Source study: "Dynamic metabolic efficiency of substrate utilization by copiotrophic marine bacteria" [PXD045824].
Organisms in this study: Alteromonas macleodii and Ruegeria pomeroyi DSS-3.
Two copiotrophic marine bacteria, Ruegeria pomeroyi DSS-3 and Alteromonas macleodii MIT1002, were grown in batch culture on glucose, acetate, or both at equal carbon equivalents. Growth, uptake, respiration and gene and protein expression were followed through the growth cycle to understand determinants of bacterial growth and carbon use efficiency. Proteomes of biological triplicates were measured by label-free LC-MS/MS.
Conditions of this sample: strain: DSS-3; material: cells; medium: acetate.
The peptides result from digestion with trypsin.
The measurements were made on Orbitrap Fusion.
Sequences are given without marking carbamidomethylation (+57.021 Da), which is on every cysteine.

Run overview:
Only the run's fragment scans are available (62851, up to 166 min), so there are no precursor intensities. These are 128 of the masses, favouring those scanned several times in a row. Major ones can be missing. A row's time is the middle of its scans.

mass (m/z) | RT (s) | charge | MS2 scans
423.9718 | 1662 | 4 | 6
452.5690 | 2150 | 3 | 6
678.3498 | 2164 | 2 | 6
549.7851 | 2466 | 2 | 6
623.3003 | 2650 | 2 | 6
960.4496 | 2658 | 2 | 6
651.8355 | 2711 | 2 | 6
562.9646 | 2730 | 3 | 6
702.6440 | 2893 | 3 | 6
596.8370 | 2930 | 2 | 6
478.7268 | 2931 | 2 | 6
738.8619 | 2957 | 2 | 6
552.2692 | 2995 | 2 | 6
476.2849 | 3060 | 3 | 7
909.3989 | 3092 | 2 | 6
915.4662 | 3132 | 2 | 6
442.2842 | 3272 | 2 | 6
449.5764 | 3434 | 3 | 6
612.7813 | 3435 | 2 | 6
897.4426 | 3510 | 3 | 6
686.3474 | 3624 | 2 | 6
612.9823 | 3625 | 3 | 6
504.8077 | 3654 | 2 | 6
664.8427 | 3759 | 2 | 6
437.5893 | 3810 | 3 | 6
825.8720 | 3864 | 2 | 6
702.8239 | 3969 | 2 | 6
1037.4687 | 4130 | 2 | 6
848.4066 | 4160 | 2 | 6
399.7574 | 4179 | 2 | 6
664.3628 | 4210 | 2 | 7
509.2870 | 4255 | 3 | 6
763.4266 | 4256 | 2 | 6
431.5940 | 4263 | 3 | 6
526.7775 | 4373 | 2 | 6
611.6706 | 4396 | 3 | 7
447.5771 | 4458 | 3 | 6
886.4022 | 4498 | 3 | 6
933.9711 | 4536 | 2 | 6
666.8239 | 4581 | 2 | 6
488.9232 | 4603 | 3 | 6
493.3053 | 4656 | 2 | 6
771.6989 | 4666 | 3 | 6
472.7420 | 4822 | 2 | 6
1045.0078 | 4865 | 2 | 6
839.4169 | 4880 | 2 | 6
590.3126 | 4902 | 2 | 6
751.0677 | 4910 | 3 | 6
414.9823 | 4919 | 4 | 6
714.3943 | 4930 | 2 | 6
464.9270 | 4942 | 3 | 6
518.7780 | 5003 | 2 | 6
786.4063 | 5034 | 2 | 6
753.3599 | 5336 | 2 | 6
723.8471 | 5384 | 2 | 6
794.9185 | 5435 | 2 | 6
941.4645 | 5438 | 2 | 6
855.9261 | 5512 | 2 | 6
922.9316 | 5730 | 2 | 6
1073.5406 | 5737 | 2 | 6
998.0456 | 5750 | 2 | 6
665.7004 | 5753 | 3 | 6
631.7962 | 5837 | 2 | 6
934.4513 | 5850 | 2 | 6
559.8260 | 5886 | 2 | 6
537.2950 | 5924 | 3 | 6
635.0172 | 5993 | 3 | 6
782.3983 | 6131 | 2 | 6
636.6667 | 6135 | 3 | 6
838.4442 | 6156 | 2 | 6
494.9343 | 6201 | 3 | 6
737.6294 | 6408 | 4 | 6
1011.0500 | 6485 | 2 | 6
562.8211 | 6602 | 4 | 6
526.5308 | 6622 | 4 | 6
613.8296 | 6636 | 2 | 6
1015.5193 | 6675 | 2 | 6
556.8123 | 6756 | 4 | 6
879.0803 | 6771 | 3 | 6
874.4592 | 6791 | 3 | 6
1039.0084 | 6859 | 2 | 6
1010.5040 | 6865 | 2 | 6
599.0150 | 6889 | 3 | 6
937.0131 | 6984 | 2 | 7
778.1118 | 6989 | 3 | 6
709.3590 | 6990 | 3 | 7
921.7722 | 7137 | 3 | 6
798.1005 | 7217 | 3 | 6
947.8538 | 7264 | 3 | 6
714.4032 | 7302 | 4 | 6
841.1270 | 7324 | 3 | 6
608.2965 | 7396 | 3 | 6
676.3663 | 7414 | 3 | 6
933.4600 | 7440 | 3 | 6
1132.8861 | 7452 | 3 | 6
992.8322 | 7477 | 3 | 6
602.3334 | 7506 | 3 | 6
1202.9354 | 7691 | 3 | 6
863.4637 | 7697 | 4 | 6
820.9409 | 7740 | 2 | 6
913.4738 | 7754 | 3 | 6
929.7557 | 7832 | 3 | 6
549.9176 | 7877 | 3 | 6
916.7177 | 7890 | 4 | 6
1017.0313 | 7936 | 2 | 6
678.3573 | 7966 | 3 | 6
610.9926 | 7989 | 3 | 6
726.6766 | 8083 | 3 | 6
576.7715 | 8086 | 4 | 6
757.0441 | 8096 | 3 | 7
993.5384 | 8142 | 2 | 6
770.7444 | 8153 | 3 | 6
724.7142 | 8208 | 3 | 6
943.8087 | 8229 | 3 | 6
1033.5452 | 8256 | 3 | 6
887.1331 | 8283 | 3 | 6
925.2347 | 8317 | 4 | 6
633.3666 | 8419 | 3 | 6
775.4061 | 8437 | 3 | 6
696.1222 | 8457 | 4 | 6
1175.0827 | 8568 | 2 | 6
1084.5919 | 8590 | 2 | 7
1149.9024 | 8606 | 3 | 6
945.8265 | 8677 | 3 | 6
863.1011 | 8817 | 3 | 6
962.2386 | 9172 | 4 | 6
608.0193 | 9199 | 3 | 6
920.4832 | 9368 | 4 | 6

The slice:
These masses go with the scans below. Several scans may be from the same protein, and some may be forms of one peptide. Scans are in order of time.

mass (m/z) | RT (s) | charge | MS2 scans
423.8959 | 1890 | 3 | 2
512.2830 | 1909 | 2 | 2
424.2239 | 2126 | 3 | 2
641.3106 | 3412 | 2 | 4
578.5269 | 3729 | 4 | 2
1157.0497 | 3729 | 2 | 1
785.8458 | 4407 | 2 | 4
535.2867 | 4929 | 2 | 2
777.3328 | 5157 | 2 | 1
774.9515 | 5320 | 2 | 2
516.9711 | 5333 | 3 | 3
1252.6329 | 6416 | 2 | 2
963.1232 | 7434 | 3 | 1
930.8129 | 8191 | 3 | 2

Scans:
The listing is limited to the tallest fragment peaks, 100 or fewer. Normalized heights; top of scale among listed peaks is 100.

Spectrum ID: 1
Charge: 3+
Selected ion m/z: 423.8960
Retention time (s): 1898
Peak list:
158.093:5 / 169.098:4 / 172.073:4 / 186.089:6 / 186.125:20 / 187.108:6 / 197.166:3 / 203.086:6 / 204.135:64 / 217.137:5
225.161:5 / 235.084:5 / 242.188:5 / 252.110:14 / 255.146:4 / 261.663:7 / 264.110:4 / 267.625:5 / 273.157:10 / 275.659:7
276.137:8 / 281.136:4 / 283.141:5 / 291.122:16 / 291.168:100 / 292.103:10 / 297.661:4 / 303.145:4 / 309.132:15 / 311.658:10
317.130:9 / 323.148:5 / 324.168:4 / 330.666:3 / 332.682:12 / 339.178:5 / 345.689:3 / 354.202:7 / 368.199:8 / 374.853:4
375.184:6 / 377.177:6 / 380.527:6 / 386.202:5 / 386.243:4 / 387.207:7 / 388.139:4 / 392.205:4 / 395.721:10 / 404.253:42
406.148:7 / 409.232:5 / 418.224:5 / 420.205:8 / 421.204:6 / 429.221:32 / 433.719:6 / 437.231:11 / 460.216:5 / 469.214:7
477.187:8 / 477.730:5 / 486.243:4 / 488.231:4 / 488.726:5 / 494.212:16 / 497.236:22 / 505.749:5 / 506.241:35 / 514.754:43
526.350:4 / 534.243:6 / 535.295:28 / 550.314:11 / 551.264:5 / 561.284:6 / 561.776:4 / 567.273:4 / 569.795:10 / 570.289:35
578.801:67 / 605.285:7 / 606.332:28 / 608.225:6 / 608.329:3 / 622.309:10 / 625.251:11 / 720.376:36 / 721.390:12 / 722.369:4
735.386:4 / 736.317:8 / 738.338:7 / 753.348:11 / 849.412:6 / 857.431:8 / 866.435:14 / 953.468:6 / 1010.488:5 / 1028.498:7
Labelled peaks: 204.135 is y2, 291.168 is y3, 404.253 is y4, 535.295 is y5, 606.332 is y6, 720.376 is y7, 857.431 is y8, 429.221 is y8 2+, 486.243 is y9 2+, 1028.498 is y10, 514.754 is y10 2+, 578.801 is y11 2+, 386.202 is y11 3+, 242.188 is b2, 550.314 is b5, 275.659 is b5 2+, 332.682 is b6 2+, 735.386 is b7, 368.199 is b7 2+, 866.435 is b8, 433.719 is b8 2+, 186.125 is y2-H2O, 187.108 is y2-NH3, 273.157 is y3-H2O, 386.243 is y4-H2O, 953.468 is y9-H2O, 477.730 is y9-NH3 2+, 1010.488 is y10-H2O, 505.749 is y10-H2O 2+, 506.241 is y10-NH3 2+, 569.795 is y11-H2O 2+, 570.289 is y11-NH3 2+, 225.161 is b2-NH3, 324.168 is b6-NH3 2+, 849.412 is b8-NH3, 418.224 is prec-NH3 3+, 158.093 is int(NA-CO), 172.073 is int(GN), 186.089 is int(NA), 203.086 is int(AM), 252.110 is int(NH), 309.132 is int(GNH), 317.130 is int(NAM), 323.148 is int(HNA), 437.231 is int(KGNH)
Proposed sequence: IKGNHNAMLSGK [99%]
Protein: Electron transfer flavoprotein-ubiquinone oxidoreductase (SPO0316, Q5LXA0)

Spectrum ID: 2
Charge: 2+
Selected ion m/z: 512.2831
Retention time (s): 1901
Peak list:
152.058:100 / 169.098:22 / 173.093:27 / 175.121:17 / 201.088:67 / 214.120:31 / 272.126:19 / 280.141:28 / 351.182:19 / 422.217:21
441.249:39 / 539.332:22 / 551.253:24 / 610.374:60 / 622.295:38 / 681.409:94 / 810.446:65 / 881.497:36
Labelled peaks: 539.332 is y5, 610.374 is y6, 681.409 is y7, 810.446 is y8, 881.497 is y9, 441.249 is y9 2+, 214.120 is b3, 622.295 is b7, 173.093 is int(AE-CO), 201.088 is int(AE), 272.126 is int(AAE), 280.141 is int(AAH), 351.182 is int(AAHA)
Proposed sequence: AAAEAAHAAIK [99%]
Protein: Electron transfer flavoprotein-ubiquinone oxidoreductase (SPO0316, Q5LXA0)

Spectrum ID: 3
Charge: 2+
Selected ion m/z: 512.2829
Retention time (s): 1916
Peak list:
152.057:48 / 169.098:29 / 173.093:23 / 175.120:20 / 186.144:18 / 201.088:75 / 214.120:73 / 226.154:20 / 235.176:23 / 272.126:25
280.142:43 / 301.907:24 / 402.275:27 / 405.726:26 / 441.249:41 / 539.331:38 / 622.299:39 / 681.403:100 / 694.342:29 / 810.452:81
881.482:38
The same precursor as scan 2 and at about the same time. Shared peaks include that scan's b3, b7, y5, y7, y8, y9 and y9 2+.
Labelled peaks: 402.275 is y4, 539.331 is y5, 681.403 is y7, 810.452 is y8, 405.726 is y8 2+, 881.482 is y9, 441.249 is y9 2+, 214.120 is b3, 622.299 is b7, 173.093 is int(AE-CO), 201.088 is int(AE), 272.126 is int(AAE), 280.142 is int(AAH)
Proposed sequence: AAAEAAHAAIK [99%]
Protein: Electron transfer flavoprotein-ubiquinone oxidoreductase (SPO0316, Q5LXA0)

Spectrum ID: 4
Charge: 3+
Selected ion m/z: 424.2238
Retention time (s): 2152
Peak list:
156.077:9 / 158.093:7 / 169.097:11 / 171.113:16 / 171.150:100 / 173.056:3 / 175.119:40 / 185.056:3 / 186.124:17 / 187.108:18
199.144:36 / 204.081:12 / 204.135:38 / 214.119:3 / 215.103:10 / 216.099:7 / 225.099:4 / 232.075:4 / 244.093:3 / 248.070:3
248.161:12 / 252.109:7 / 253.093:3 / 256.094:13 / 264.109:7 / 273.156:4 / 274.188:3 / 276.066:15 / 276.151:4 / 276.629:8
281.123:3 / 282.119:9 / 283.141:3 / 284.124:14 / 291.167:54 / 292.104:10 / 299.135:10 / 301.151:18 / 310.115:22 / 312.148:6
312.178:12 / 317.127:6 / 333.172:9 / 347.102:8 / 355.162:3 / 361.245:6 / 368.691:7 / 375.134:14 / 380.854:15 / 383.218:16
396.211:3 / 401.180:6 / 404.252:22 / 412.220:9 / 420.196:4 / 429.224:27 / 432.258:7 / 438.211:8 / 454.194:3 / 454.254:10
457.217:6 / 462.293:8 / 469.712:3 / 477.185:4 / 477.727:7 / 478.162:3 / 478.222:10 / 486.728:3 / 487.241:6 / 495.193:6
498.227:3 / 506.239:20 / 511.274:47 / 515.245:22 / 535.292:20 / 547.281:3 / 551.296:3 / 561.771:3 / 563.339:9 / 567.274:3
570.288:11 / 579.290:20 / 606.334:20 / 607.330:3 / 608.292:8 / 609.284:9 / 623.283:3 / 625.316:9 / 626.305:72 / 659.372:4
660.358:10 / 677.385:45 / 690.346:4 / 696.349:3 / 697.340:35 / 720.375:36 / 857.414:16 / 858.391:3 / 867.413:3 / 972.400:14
Relative to scan 1, this peptide measures about 0.98 Da heavier. Recurring here: scan 1's y2, y3, y4, y5, y6, y7 and y8 2+. Shifted by that mass, divided by the ion's charge: scan 1's b5 to 551.296, b5 2+ to 276.151, b6 2+ to 333.172, b7 2+ to 368.691, b8 to 867.413.
Labelled peaks: 204.135 is y2, 291.167 is y3, 404.252 is y4, 535.292 is y5, 606.334 is y6, 720.375 is y7, 429.224 is y8 2+, 486.728 is y9 2+, 515.245 is y10 2+, 579.290 is y11 2+, 551.296 is b5, 276.151 is b5 2+, 333.172 is b6 2+, 368.691 is b7 2+, 867.413 is b8, 186.124 is y2-H2O, 187.108 is y2-NH3, 273.156 is y3-H2O, 477.727 is y9-H2O 2+, 478.222 is y9-NH3 2+, 506.239 is y10-H2O 2+, 570.288 is y11-H2O 2+, 301.151 is int(KGN(deam)), 310.115 is int(GN(deam)H), 317.127 is int(NAM), 438.211 is int(KGN(deam)H)
Proposed sequence: IKGN(deam)HNAMLSGK [98%]
Protein: Electron transfer flavoprotein-ubiquinone oxidoreductase (SPO0316, Q5LXA0)

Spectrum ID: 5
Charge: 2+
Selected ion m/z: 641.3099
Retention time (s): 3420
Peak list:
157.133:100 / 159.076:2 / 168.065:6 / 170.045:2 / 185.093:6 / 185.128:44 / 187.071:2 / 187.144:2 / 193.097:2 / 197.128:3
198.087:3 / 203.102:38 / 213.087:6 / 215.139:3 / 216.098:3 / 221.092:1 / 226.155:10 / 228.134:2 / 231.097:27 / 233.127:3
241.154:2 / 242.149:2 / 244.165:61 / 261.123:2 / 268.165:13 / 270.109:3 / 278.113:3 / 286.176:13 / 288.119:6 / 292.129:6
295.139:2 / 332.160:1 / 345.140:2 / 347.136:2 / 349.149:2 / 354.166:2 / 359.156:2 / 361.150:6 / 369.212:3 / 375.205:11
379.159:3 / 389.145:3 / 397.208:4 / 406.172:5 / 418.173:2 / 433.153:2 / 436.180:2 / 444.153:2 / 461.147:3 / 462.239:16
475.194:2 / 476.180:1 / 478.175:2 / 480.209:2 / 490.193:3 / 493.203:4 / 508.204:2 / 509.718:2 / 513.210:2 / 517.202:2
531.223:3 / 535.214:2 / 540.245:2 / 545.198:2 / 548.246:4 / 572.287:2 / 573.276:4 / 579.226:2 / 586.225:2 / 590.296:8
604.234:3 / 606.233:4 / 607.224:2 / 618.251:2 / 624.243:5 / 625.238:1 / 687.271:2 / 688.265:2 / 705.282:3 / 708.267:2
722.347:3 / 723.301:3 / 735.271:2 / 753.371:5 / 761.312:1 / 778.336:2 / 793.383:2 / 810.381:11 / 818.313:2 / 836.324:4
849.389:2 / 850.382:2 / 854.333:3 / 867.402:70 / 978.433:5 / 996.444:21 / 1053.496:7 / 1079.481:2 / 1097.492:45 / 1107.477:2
Labelled peaks: 244.165 is y2, 375.205 is y3, 462.239 is y4, 590.296 is y5, 810.381 is y7, 867.402 is y8, 996.444 is y9, 1097.492 is y10, 185.128 is b2, 286.176 is b3, 226.155 is y2-H2O, 572.287 is y5-H2O, 849.389 is y8-H2O, 850.382 is y8-NH3, 978.433 is y9-H2O, 1079.481 is y10-H2O, 540.245 is y10-H2O 2+, 268.165 is b3-H2O, 397.208 is b4-H2O, 157.133 is a2, 159.076 is int(EG-CO), 187.071 is int(EG), 187.144 is int(IT-CO), 193.097 is int(GY-CO), 197.128 is int(IT-H2O), 198.087 is int(QS-H2O), 203.102 is int(TE-CO), 213.087 is int(TE-H2O), 215.139 is int(IT), 216.098 is int(QS), 221.092 is int(GY), 231.097 is int(TE), 270.109 is int(TEG-H2O), 278.113 is int(GGY), 288.119 is int(TEG), 292.129 is int(YQ), 345.140 is int(TEGG), 347.136 is int(QSM), 349.149 is int(GYQ), 361.150 is int(YQS-H2O), 379.159 is int(YQS), 406.172 is int(GGYQ), 436.180 is int(GYQS)
Proposed sequence: AITEGGYQSMPK [99%]
Protein: Electron transfer flavoprotein-ubiquinone oxidoreductase (SPO0316, Q5LXA0)

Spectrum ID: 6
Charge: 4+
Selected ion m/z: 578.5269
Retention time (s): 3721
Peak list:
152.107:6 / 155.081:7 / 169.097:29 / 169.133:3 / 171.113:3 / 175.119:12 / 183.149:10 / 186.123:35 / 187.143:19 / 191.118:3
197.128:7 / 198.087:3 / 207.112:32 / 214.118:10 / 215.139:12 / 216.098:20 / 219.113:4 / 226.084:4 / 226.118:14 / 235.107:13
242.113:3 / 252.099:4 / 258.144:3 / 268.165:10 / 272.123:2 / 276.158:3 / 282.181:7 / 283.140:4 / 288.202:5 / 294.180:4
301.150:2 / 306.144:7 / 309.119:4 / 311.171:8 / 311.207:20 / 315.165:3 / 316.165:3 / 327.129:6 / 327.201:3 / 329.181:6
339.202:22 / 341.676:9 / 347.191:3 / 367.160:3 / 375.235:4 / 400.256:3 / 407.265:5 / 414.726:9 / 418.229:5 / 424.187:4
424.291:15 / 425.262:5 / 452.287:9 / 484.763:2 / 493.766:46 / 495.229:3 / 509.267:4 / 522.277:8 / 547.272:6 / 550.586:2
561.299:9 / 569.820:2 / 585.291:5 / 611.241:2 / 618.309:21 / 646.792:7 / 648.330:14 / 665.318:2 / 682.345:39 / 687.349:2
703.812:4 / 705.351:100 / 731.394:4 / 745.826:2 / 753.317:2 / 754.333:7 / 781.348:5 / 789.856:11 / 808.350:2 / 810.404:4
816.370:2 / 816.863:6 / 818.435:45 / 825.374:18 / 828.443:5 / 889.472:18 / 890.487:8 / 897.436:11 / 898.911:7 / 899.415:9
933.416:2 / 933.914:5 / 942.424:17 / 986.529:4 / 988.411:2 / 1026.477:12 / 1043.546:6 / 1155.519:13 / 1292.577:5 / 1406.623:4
Labelled peaks: 175.119 is y1, 288.202 is y2, 425.262 is y3, 585.291 is y4, 682.345 is y5, 341.676 is y5 2+, 810.404 is y6, 897.436 is y7, 1026.477 is y8, 1155.519 is y9, 1292.577 is y10, 646.792 is y10 2+, 1406.623 is y11, 703.812 is y11 2+, 754.333 is y12 2+, 789.856 is y13 2+, 825.374 is y14 2+, 550.586 is y14 3+, 898.911 is y15 2+, 942.424 is y16 2+, 215.139 is b2, 329.181 is b3, 665.318 is y5-NH3, 745.826 is y12-NH3 2+, 781.348 is y13-NH3 2+, 816.370 is y14-H2O 2+, 816.863 is y14-NH3 2+, 933.416 is y16-H2O 2+, 933.914 is y16-NH3 2+, 197.128 is b2-H2O, 311.171 is b3-H2O, 187.143 is a2, 283.140 is int(NVS-H2O), 301.150 is int(NVS), 306.144 is int(SFA), 315.165 is int(TNV), 899.415 is y15 2+ isotope
Proposed sequence: LTNVSFAATNHEESQPCHLR [99%]
Protein: Electron transfer flavoprotein-ubiquinone oxidoreductase (SPO0316, Q5LXA0)
Probably mixed in: LGPALGSGEVTR/2 at m/z 578.82, with 171.113 is b2, 268.165 is b3, 339.202 is b4, 375.235 is y3, 452.287 is b5, 561.299 is y5, 648.330 is y6, 705.351 is y7, 818.435 is y8, 889.472 is y9, 986.529 is y10, 1043.546 is y11

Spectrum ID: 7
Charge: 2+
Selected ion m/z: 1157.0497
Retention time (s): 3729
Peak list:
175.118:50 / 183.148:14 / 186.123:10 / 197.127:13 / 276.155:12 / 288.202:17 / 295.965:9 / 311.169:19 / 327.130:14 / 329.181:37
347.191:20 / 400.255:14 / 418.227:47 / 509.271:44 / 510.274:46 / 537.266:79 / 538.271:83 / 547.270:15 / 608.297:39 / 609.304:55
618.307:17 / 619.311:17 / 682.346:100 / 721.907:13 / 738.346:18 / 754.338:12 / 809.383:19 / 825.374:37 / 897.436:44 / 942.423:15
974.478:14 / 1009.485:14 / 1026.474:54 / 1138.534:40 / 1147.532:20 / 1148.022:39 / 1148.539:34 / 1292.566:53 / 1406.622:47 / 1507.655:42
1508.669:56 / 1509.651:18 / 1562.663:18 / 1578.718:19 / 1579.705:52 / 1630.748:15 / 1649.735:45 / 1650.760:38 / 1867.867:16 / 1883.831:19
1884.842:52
Labelled peaks: 175.118 is y1, 288.202 is y2, 682.346 is y5, 897.436 is y7, 1026.474 is y8, 1292.566 is y10, 1406.622 is y11, 1507.655 is y12, 754.338 is y12 2+, 1578.718 is y13, 1649.735 is y14, 825.374 is y14 2+, 1883.831 is y16, 942.423 is y16 2+, 329.181 is b3, 197.127 is b2-H2O, 311.169 is b3-H2O, 1147.532 is prec-NH3 2+, 1508.669 is y12 isotope, 1884.842 is y16 isotope
Proposed sequence: LTNVSFAATNHEESQPCHLR as its M+2 isotope [99%]
Protein: Electron transfer flavoprotein-ubiquinone oxidoreductase (SPO0316, Q5LXA0)

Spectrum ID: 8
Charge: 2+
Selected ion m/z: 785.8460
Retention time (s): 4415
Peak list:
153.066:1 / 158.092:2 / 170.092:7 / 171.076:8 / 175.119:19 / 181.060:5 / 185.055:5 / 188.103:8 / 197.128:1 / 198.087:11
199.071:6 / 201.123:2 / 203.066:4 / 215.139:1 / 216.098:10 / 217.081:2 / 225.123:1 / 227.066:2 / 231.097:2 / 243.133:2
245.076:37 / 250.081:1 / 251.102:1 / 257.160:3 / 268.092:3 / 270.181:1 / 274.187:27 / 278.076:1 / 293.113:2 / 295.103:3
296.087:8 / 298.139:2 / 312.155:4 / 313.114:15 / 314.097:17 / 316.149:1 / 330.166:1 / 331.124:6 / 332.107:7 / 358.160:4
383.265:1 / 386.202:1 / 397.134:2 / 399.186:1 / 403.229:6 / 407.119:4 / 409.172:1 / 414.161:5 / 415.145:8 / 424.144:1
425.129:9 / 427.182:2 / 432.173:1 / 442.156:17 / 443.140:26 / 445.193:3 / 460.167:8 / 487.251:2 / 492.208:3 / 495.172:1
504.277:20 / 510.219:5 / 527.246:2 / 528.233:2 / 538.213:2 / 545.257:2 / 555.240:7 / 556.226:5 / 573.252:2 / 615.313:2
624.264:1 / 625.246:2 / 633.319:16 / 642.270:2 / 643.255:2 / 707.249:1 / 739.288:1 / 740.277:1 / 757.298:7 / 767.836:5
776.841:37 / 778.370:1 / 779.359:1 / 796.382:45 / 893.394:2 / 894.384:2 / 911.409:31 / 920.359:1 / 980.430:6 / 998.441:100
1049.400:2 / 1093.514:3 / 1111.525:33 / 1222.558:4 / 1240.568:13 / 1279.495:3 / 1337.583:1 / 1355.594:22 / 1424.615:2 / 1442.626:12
Labelled peaks: 175.119 is y1, 274.187 is y2, 403.229 is y3, 504.277 is y4, 633.319 is y5, 796.382 is y6, 911.409 is y7, 998.441 is y8, 1111.525 is y9, 1240.568 is y10, 1355.594 is y11, 1442.626 is y12, 216.098 is b2, 331.124 is b3, 460.167 is b4, 573.252 is b5, 158.092 is y1-NH3, 257.160 is y2-NH3, 386.202 is y3-NH3, 487.251 is y4-NH3, 615.313 is y5-H2O, 778.370 is y6-H2O, 779.359 is y6-NH3, 893.394 is y7-H2O, 894.384 is y7-NH3, 980.430 is y8-H2O, 1093.514 is y9-H2O, 1222.558 is y10-H2O, 1337.583 is y11-H2O, 1424.615 is y12-H2O, 198.087 is b2-H2O, 199.071 is b2-NH3, 313.114 is b3-H2O, 314.097 is b3-NH3, 442.156 is b4-H2O, 443.140 is b4-NH3, 555.240 is b5-H2O, 556.226 is b5-NH3, 642.270 is b6-H2O, 643.255 is b6-NH3, 757.298 is b7-H2O, 920.359 is b8-H2O, 1049.400 is b9-H2O, 1279.495 is b11-H2O, 188.103 is a2, 432.173 is a4, 545.257 is a5, 776.841 is prec-H2O 2+, 185.055 is int(SD-H2O), 201.123 is int(LS), 203.066 is int(SD), 215.139 is int(EL-CO), 217.081 is int(DE-CO), 225.123 is int(EL-H2O), 227.066 is int(DE-H2O), 231.097 is int(ET), 243.133 is int(EL), 245.076 is int(DE), 293.113 is int(YE), 298.139 is int(LSD-H2O), 312.155 is int(ELS-H2O), 316.149 is int(LSD), 330.166 is int(ELS), 332.107 is int(SDE), 358.160 is int(DEL), 445.193 is int(SDEL), 495.172 is int(SDYE)
Proposed sequence: QSDELSDYETEVR [99%]
Protein: Electron transfer flavoprotein-ubiquinone oxidoreductase (SPO0316, Q5LXA0)

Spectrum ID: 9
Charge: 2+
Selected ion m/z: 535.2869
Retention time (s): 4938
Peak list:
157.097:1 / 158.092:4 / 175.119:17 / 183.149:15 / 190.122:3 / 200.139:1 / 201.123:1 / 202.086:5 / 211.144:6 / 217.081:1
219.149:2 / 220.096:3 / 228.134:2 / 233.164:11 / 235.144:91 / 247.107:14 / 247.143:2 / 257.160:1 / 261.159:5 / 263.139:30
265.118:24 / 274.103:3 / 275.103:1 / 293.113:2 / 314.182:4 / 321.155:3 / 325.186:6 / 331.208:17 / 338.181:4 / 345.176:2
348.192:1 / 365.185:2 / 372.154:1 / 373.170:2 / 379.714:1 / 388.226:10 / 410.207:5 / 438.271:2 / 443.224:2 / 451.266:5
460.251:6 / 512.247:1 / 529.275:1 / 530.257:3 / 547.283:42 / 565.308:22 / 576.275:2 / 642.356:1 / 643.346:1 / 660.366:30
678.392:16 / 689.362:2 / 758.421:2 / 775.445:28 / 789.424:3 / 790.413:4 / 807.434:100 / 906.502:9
Labelled peaks: 175.119 is y1, 331.208 is y3, 460.251 is y4, 547.283 is y5, 660.366 is y6, 807.434 is y7, 906.502 is y8, 263.139 is b2, 410.207 is b3, 158.092 is y1-NH3, 257.160 is y2-NH3, 314.182 is y3-NH3, 443.224 is y4-NH3, 529.275 is y5-H2O, 530.257 is y5-NH3, 642.356 is y6-H2O, 643.346 is y6-NH3, 789.424 is y7-H2O, 790.413 is y7-NH3, 235.144 is a2, 157.097 is int(GV), 201.123 is int(LS), 217.081 is int(SE), 219.149 is int(VF-CO), 233.164 is int(FL-CO), 247.143 is int(VF), 261.159 is int(FL), 274.103 is int(SEG), 348.192 is int(FLS), 373.170 is int(SEGV)
Proposed sequence: YVFLSEGVR [99%]
Protein: Electron transfer flavoprotein-ubiquinone oxidoreductase (SPO0316, Q5LXA0)
Probably mixed in: EYPLNLYR/2 at m/z 534.28, with 293.113 is b2, 338.181 is y2, 451.266 is y3, 565.308 is y4, 678.392 is y5, 775.445 is y6

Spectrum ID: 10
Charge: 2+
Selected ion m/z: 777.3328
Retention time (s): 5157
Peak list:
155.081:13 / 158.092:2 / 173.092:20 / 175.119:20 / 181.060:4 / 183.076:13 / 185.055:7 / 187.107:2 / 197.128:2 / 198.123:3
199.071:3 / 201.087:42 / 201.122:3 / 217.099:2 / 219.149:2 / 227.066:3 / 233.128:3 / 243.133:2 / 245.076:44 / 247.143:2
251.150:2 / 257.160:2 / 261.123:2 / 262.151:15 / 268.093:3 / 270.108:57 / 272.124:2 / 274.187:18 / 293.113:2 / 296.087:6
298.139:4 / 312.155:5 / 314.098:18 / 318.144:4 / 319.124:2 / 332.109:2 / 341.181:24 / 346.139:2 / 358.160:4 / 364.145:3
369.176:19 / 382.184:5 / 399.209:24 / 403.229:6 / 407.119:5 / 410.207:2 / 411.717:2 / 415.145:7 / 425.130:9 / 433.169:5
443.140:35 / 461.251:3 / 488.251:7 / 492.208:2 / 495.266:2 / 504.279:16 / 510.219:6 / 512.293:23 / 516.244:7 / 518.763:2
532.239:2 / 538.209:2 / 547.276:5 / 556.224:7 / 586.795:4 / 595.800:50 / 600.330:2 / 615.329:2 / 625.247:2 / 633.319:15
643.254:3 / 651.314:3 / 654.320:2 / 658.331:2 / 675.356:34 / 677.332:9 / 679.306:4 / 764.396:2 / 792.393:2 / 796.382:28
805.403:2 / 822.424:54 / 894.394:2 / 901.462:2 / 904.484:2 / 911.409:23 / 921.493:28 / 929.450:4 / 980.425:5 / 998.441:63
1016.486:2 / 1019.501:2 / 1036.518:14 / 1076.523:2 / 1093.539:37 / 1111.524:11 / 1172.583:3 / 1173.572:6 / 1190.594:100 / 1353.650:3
Relative to scan 8, the neutral mass is about 17.03 Da lighter. The peaks in common include that scan's y2, y3, y4, y5, y6, y7, y8 and y9. Shifted by that mass: that scan's b2 to 199.071, b3 to 314.098, b4 to 443.140, b5 to 556.224.
Labelled peaks: 175.119 is y1, 274.187 is y2, 403.229 is y3, 504.279 is y4, 633.319 is y5, 796.382 is y6, 911.409 is y7, 998.441 is y8, 1111.524 is y9, 199.071 is b2, 314.098 is b3, 443.140 is b4, 556.224 is b5, 643.254 is b6, 158.092 is y1-NH3, 257.160 is y2-NH3, 980.425 is y8-H2O, 181.060 is b2-H2O, 296.087 is b3-H2O, 425.130 is b4-H2O, 538.209 is b5-H2O, 625.247 is b6-H2O, 415.145 is a4, 332.109 is int(SDE), 358.160 is int(DEL)
Proposed sequence: (pyro)-QSDELSDYETEVR [99%]
Protein: Electron transfer flavoprotein-ubiquinone oxidoreductase (SPO0316, Q5LXA0)

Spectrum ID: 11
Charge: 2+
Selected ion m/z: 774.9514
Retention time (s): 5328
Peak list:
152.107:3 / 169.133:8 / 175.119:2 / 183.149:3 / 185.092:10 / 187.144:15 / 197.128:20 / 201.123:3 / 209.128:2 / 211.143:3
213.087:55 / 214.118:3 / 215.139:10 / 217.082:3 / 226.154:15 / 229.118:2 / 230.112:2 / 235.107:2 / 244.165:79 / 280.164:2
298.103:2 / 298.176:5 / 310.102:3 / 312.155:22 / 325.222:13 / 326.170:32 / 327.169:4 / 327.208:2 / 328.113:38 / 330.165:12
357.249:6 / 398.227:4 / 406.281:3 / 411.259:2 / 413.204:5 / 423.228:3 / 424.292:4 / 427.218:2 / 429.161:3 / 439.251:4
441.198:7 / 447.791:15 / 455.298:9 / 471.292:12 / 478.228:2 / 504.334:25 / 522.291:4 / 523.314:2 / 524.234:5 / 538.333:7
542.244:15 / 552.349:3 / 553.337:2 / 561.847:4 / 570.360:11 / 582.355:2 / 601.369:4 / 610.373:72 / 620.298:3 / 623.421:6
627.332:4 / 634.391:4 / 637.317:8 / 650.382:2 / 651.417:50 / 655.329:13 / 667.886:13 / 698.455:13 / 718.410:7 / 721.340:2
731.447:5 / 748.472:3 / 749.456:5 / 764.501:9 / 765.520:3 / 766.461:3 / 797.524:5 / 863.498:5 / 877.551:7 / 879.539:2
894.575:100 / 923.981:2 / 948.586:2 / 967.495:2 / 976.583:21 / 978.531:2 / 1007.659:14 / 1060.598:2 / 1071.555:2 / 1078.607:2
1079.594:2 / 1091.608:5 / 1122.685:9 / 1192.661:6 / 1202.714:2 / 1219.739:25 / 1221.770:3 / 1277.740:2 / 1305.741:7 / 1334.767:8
Labelled peaks: 244.165 is y2, 357.249 is y3, 471.292 is y4, 570.360 is y5, 698.455 is y6, 797.524 is y7, 894.575 is y8, 447.791 is y8 2+, 1007.659 is y9, 504.334 is y9 2+, 1122.685 is y10, 561.847 is y10 2+, 1219.739 is y11, 610.373 is y11 2+, 1334.767 is y12, 667.886 is y12 2+, 718.410 is y13 2+, 215.139 is b2, 330.165 is b3, 427.218 is b4, 542.244 is b5, 655.329 is b6, 1078.607 is b10, 1192.661 is b11, 1305.741 is b12, 226.154 is y2-H2O, 553.337 is y5-NH3, 877.551 is y8-NH3, 1202.714 is y11-NH3, 601.369 is y11-H2O 2+, 197.128 is b2-H2O, 312.155 is b3-H2O, 524.234 is b5-H2O, 637.317 is b6-H2O, 1060.598 is b10-H2O, 187.144 is a2, 627.332 is a6, 1277.740 is a12, 183.149 is int(LP-CO), 185.092 is int(DP-CO), 201.123 is int(DL-CO), 211.143 is int(LP), 213.087 is int(DP), 214.118 is int(VN), 217.082 is int(TD), 229.118 is int(DL), 325.222 is int(PVK), 326.170 is int(PDL), 328.113 is int(DPD), 424.292 is int(PVKV), 429.161 is int(TDPD), 441.198 is int(DPDL), 455.298 is int(KVNL), 522.291 is int(PDLPV), 538.333 is int(PVKVN), 650.382 is int(PDLPVK), 651.417 is int(PVKVNL)
Proposed sequence: LTDPDLPVKVNLPK [99%]
Protein: Electron transfer flavoprotein-ubiquinone oxidoreductase (SPO0316, Q5LXA0)

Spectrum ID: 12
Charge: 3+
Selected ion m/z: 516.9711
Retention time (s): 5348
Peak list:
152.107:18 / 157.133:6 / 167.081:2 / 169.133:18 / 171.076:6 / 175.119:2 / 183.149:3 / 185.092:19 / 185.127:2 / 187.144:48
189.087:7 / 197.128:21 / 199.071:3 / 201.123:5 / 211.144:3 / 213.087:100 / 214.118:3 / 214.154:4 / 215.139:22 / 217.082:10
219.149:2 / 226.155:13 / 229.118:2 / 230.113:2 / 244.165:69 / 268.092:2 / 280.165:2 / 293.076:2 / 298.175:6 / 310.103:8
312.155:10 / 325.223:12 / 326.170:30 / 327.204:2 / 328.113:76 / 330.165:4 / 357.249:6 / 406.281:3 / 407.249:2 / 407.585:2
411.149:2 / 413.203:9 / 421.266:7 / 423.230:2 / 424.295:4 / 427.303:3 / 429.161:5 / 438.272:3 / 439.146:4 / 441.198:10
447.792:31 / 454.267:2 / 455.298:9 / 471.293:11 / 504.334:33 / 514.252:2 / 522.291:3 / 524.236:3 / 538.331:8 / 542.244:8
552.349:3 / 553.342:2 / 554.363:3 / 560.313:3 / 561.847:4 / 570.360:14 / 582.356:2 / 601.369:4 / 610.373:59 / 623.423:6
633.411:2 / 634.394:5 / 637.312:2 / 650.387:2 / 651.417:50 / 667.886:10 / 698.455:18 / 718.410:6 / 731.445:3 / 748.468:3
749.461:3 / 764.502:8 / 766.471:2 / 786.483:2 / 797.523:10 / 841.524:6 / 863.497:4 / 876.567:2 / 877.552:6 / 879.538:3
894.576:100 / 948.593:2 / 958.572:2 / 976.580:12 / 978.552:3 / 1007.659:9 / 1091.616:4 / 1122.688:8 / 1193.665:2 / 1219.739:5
The same neutral mass as scan 11, in a different charge state and at about the same time. The peaks in common include scan 11's y9, y9 2+, y10, y10 2+, y11, y11 2+, y12 2+ and y13 2+.
Labelled peaks: 244.165 is y2, 357.249 is y3, 471.293 is y4, 570.360 is y5, 698.455 is y6, 797.523 is y7, 894.576 is y8, 447.792 is y8 2+, 1007.659 is y9, 504.334 is y9 2+, 1122.688 is y10, 561.847 is y10 2+, 1219.739 is y11, 610.373 is y11 2+, 407.249 is y11 3+, 667.886 is y12 2+, 718.410 is y13 2+, 215.139 is b2, 330.165 is b3, 542.244 is b5, 226.155 is y2-H2O, 454.267 is y4-NH3, 877.552 is y8-NH3, 601.369 is y11-H2O 2+, 197.128 is b2-H2O, 312.155 is b3-H2O, 524.236 is b5-H2O, 637.312 is b6-H2O, 187.144 is a2, 514.252 is a5, 183.149 is int(LP-CO), 185.092 is int(DP-CO), 189.087 is int(TD-CO), 199.071 is int(TD-H2O), 201.123 is int(DL-CO), 211.144 is int(LP), 213.087 is int(DP), 214.118 is int(VN), 217.082 is int(TD), 229.118 is int(DL), 325.223 is int(PVK), 326.170 is int(PDL), 327.204 is int(VNL), 328.113 is int(DPD), 429.161 is int(TDPD), 441.198 is int(DPDL), 455.298 is int(KVNL), 522.291 is int(PDLPV), 538.331 is int(PVKVN), 650.387 is int(PDLPVK), 651.417 is int(PVKVNL), 407.585 is y11 3+ isotope
Proposed sequence: LTDPDLPVKVNLPK [99%]
Protein: Electron transfer flavoprotein-ubiquinone oxidoreductase (SPO0316, Q5LXA0)

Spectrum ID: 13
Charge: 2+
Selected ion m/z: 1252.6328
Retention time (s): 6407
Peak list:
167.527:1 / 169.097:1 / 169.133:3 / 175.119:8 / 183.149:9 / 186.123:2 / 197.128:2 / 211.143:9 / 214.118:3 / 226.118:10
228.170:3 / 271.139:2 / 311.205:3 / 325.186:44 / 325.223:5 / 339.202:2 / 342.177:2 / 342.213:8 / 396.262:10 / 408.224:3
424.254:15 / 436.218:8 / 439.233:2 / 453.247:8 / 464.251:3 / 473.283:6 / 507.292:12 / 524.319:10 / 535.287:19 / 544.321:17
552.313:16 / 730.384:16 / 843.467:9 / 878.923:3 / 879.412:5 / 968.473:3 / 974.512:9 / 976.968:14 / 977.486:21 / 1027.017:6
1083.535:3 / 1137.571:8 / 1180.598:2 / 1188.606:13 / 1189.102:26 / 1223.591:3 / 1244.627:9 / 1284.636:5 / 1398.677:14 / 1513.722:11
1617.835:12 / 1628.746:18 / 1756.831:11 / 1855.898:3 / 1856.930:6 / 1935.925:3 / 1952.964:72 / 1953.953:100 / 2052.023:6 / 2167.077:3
Labelled peaks: 175.119 is y1, 473.283 is y4, 544.321 is y5, 730.384 is y7, 843.467 is y8, 974.512 is y9, 1137.571 is y10, 1284.636 is y11, 1398.677 is y12, 1513.722 is y13, 1628.746 is y14, 1756.831 is y15, 878.923 is y15 2+, 1855.898 is y16, 1952.964 is y17, 976.968 is y17 2+, 2052.023 is y18, 1083.535 is y19 2+, 1188.606 is y21 2+, 226.118 is b3, 339.202 is b4, 453.247 is b5, 552.313 is b6, 1935.925 is y17-NH3, 968.473 is y17-NH3 2+, 436.218 is b5-NH3, 535.287 is b6-NH3, 311.205 is a4, 524.319 is a6, 169.097 is int(AP), 169.133 is int(VP-CO), 183.149 is int(PL-CO), 186.123 is int(NV-CO), 197.128 is int(VP), 211.143 is int(PL), 214.118 is int(NV), 228.170 is int(VK), 325.186 is int(PLN), 325.223 is int(PVK), 424.254 is int(PLNV), 1189.102 is y21 2+ isotope, 1953.953 is y17 isotope
Proposed sequence: GAPLNVPVKDDNFYMLGEAGQIR [99%]
Protein: Electron transfer flavoprotein-ubiquinone oxidoreductase (SPO0316, Q5LXA0)

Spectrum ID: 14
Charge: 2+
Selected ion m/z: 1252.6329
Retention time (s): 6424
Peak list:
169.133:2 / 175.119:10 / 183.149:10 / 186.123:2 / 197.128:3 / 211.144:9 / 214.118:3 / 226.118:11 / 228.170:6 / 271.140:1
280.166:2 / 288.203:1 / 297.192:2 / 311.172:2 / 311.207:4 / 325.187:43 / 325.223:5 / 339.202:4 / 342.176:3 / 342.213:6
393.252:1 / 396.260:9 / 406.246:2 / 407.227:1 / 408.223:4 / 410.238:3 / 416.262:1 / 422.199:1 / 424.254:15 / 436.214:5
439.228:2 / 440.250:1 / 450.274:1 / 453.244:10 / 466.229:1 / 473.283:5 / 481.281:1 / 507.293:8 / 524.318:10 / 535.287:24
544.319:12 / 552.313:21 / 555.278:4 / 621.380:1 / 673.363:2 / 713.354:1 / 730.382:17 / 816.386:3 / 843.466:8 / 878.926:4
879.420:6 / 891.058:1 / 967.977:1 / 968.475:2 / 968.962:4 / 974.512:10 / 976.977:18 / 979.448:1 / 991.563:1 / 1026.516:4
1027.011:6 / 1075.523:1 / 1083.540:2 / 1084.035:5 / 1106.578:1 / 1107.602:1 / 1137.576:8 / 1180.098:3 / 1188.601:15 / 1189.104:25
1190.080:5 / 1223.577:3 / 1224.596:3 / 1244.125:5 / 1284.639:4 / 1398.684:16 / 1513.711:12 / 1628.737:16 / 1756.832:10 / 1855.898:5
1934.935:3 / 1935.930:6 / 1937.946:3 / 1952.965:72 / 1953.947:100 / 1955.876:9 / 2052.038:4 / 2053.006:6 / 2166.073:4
Same precursor as scan 13 and at about the same time. Recurring here: scan 13's y15, y15 2+, y16, y17, y17 2+, y18, y19 2+ and y21 2+.
Labelled peaks: 175.119 is y1, 288.203 is y2, 416.262 is y3, 473.283 is y4, 544.319 is y5, 673.363 is y6, 730.382 is y7, 843.466 is y8, 974.512 is y9, 1137.576 is y10, 1284.639 is y11, 1398.684 is y12, 1513.711 is y13, 1628.737 is y14, 1756.832 is y15, 878.926 is y15 2+, 1855.898 is y16, 1952.965 is y17, 976.977 is y17 2+, 2052.038 is y18, 1026.516 is y18 2+, 2166.073 is y19, 1083.540 is y19 2+, 1188.601 is y21 2+, 226.118 is b3, 339.202 is b4, 453.244 is b5, 552.313 is b6, 991.563 is b10, 1106.578 is b11, 713.354 is y7-NH3, 1934.935 is y17-H2O, 1935.930 is y17-NH3, 967.977 is y17-H2O 2+, 968.475 is y17-NH3 2+, 1180.098 is y21-NH3 2+, 436.214 is b5-NH3, 535.287 is b6-NH3, 879.420 is b16-NH3 2+, 311.207 is a4, 524.318 is a6, 1244.125 is prec-NH3 2+, 169.133 is int(VP-CO), 183.149 is int(PL-CO), 186.123 is int(NV-CO), 197.128 is int(VP), 211.144 is int(PL), 214.118 is int(NV), 228.170 is int(VK), 311.172 is int(NVP), 325.187 is int(PLN), 325.223 is int(PVK), 410.238 is int(NVPV), 424.254 is int(PLNV), 440.250 is int(PVKD), 555.278 is int(PVKDD), 1027.011 is y18 2+ isotope, 1189.104 is y21 2+ isotope
Proposed sequence: GAPLNVPVKDDNFYMLGEAGQIR [99%]
Protein: Electron transfer flavoprotein-ubiquinone oxidoreductase (SPO0316, Q5LXA0)

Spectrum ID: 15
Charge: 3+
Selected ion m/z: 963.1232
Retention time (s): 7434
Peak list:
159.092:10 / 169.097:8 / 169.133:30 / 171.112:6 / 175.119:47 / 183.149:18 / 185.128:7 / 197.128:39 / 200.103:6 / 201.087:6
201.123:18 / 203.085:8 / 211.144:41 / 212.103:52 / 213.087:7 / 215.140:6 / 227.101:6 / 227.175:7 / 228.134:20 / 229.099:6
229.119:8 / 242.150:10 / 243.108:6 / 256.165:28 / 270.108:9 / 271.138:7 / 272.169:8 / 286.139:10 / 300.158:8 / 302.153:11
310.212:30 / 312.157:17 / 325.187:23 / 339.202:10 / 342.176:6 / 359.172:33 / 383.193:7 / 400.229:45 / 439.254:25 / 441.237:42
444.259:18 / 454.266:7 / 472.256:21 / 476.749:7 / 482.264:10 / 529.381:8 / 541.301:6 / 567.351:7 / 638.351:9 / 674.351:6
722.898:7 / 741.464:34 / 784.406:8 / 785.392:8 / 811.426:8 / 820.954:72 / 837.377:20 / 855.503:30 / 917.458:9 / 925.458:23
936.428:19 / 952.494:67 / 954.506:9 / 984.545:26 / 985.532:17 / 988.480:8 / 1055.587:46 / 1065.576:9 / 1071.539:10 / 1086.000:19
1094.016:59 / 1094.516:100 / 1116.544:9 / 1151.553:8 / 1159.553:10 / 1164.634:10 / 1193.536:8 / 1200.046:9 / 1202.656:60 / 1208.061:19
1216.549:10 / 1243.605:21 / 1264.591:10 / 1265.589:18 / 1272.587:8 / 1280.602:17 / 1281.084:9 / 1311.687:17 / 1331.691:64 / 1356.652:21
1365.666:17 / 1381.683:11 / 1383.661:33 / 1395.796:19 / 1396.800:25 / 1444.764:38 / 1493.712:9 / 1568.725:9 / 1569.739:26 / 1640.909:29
Labelled peaks: 175.119 is y1, 837.377 is y7, 936.428 is y8, 1383.661 is y12, 1094.016 is y19 2+, 1208.061 is y21 2+, 211.144 is b2, 325.187 is b3, 472.256 is b4, 1272.587 is y22-H2O 2+, 183.149 is a2, 444.259 is a4, 1094.516 is y19 2+ isotope
Proposed sequence: IPNFPMPPLMNNHGNYIVSMANVCR as its M+1 isotope [85%] / anything else [15%]
Protein: Electron transfer flavoprotein-ubiquinone oxidoreductase (SPO0316, Q5LXA0)

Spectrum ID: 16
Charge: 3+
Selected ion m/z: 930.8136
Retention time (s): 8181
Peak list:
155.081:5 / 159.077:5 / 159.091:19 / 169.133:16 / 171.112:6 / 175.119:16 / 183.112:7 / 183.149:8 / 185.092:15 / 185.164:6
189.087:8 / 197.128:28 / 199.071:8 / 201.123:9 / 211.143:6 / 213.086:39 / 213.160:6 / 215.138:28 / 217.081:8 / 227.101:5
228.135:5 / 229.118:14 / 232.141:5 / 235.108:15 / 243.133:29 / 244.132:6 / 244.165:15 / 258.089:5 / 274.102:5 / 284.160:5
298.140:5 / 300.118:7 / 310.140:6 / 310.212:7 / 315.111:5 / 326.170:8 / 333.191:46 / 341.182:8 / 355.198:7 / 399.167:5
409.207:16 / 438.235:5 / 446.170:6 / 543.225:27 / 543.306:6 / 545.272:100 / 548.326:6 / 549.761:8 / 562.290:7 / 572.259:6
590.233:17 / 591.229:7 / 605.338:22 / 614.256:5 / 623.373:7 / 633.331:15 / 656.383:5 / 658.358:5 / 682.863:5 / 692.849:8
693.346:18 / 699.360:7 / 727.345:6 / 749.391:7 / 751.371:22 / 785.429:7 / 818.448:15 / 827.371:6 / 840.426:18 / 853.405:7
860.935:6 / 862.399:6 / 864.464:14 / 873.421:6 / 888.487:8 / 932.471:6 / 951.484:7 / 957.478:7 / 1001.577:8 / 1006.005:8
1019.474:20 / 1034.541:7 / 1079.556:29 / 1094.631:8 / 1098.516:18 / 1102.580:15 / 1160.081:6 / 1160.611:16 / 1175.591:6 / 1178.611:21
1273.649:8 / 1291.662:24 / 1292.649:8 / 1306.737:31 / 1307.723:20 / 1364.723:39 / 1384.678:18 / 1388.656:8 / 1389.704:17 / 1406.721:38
Labelled peaks: 333.191 is y2, 545.272 is y4, 658.358 is y5, 1384.678 is y12, 692.849 is y12 2+, 274.102 is b3, 751.371 is b8, 864.464 is b9, 951.484 is b10, 1079.556 is b12, 1178.611 is b13, 1406.721 is b15, 1160.611 is b13-H2O, 228.135 is int(VGA), 315.111 is int(PCG), 326.170 is int(LDP), 399.167 is int(PDW), 446.170 is int(CGLD), 543.225 is int(PCGLD), 614.256 is int(PCGLDA), 159.091 is W immonium
Proposed sequence: GSEVGAHILSGAVLDPCGLDALIPDWK [90%]
Protein: Electron transfer flavoprotein-ubiquinone oxidoreductase (SPO0316, Q5LXA0)

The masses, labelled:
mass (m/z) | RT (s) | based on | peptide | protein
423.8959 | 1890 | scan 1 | IKGNHNAMLSGK | Electron transfer flavoprotein-ubiquinone oxidoreductase (Q5LXA0)
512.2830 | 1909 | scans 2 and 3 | AAAEAAHAAIK | Electron transfer flavoprotein-ubiquinone oxidoreductase (Q5LXA0)
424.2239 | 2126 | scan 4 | IKGN(deam)HNAMLSGK | Electron transfer flavoprotein-ubiquinone oxidoreductase (Q5LXA0)
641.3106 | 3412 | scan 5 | AITEGGYQSMPK | Electron transfer flavoprotein-ubiquinone oxidoreductase (Q5LXA0)
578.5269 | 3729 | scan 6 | LTNVSFAATNHEESQPCHLR | Electron transfer flavoprotein-ubiquinone oxidoreductase (Q5LXA0)
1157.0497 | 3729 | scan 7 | LTNVSFAATNHEESQPCHLR as its M+2 isotope | Electron transfer flavoprotein-ubiquinone oxidoreductase (Q5LXA0)
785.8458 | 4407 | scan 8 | QSDELSDYETEVR | Electron transfer flavoprotein-ubiquinone oxidoreductase (Q5LXA0)
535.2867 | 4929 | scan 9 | YVFLSEGVR | Electron transfer flavoprotein-ubiquinone oxidoreductase (Q5LXA0)
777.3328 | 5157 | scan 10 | (pyro)-QSDELSDYETEVR | Electron transfer flavoprotein-ubiquinone oxidoreductase (Q5LXA0)
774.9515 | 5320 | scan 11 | LTDPDLPVKVNLPK | Electron transfer flavoprotein-ubiquinone oxidoreductase (Q5LXA0)
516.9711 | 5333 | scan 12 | LTDPDLPVKVNLPK | Electron transfer flavoprotein-ubiquinone oxidoreductase (Q5LXA0)
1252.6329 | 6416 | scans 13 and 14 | GAPLNVPVKDDNFYMLGEAGQIR | Electron transfer flavoprotein-ubiquinone oxidoreductase (Q5LXA0)
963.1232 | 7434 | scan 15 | IPNFPMPPLMNNHGNYIVSMANVCR as its M+1 isotope | Electron transfer flavoprotein-ubiquinone oxidoreductase (Q5LXA0)
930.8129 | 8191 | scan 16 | GSEVGAHILSGAVLDPCGLDALIPDWK | Electron transfer flavoprotein-ubiquinone oxidoreductase (Q5LXA0)

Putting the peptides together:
- Scans 1, 2, 3, 4, 5, 6, 7, 8, 9, 10, 11, 12, 13, 14, 15 and 16: 10 peptides of Electron transfer flavoprotein-ubiquinone oxidoreductase (SPO0316, Q5LXA0). These scans cover residues 44-70, 73-120, 180-188, 302-313, 334-356, 360-372 and 452-485 of its 548 residues.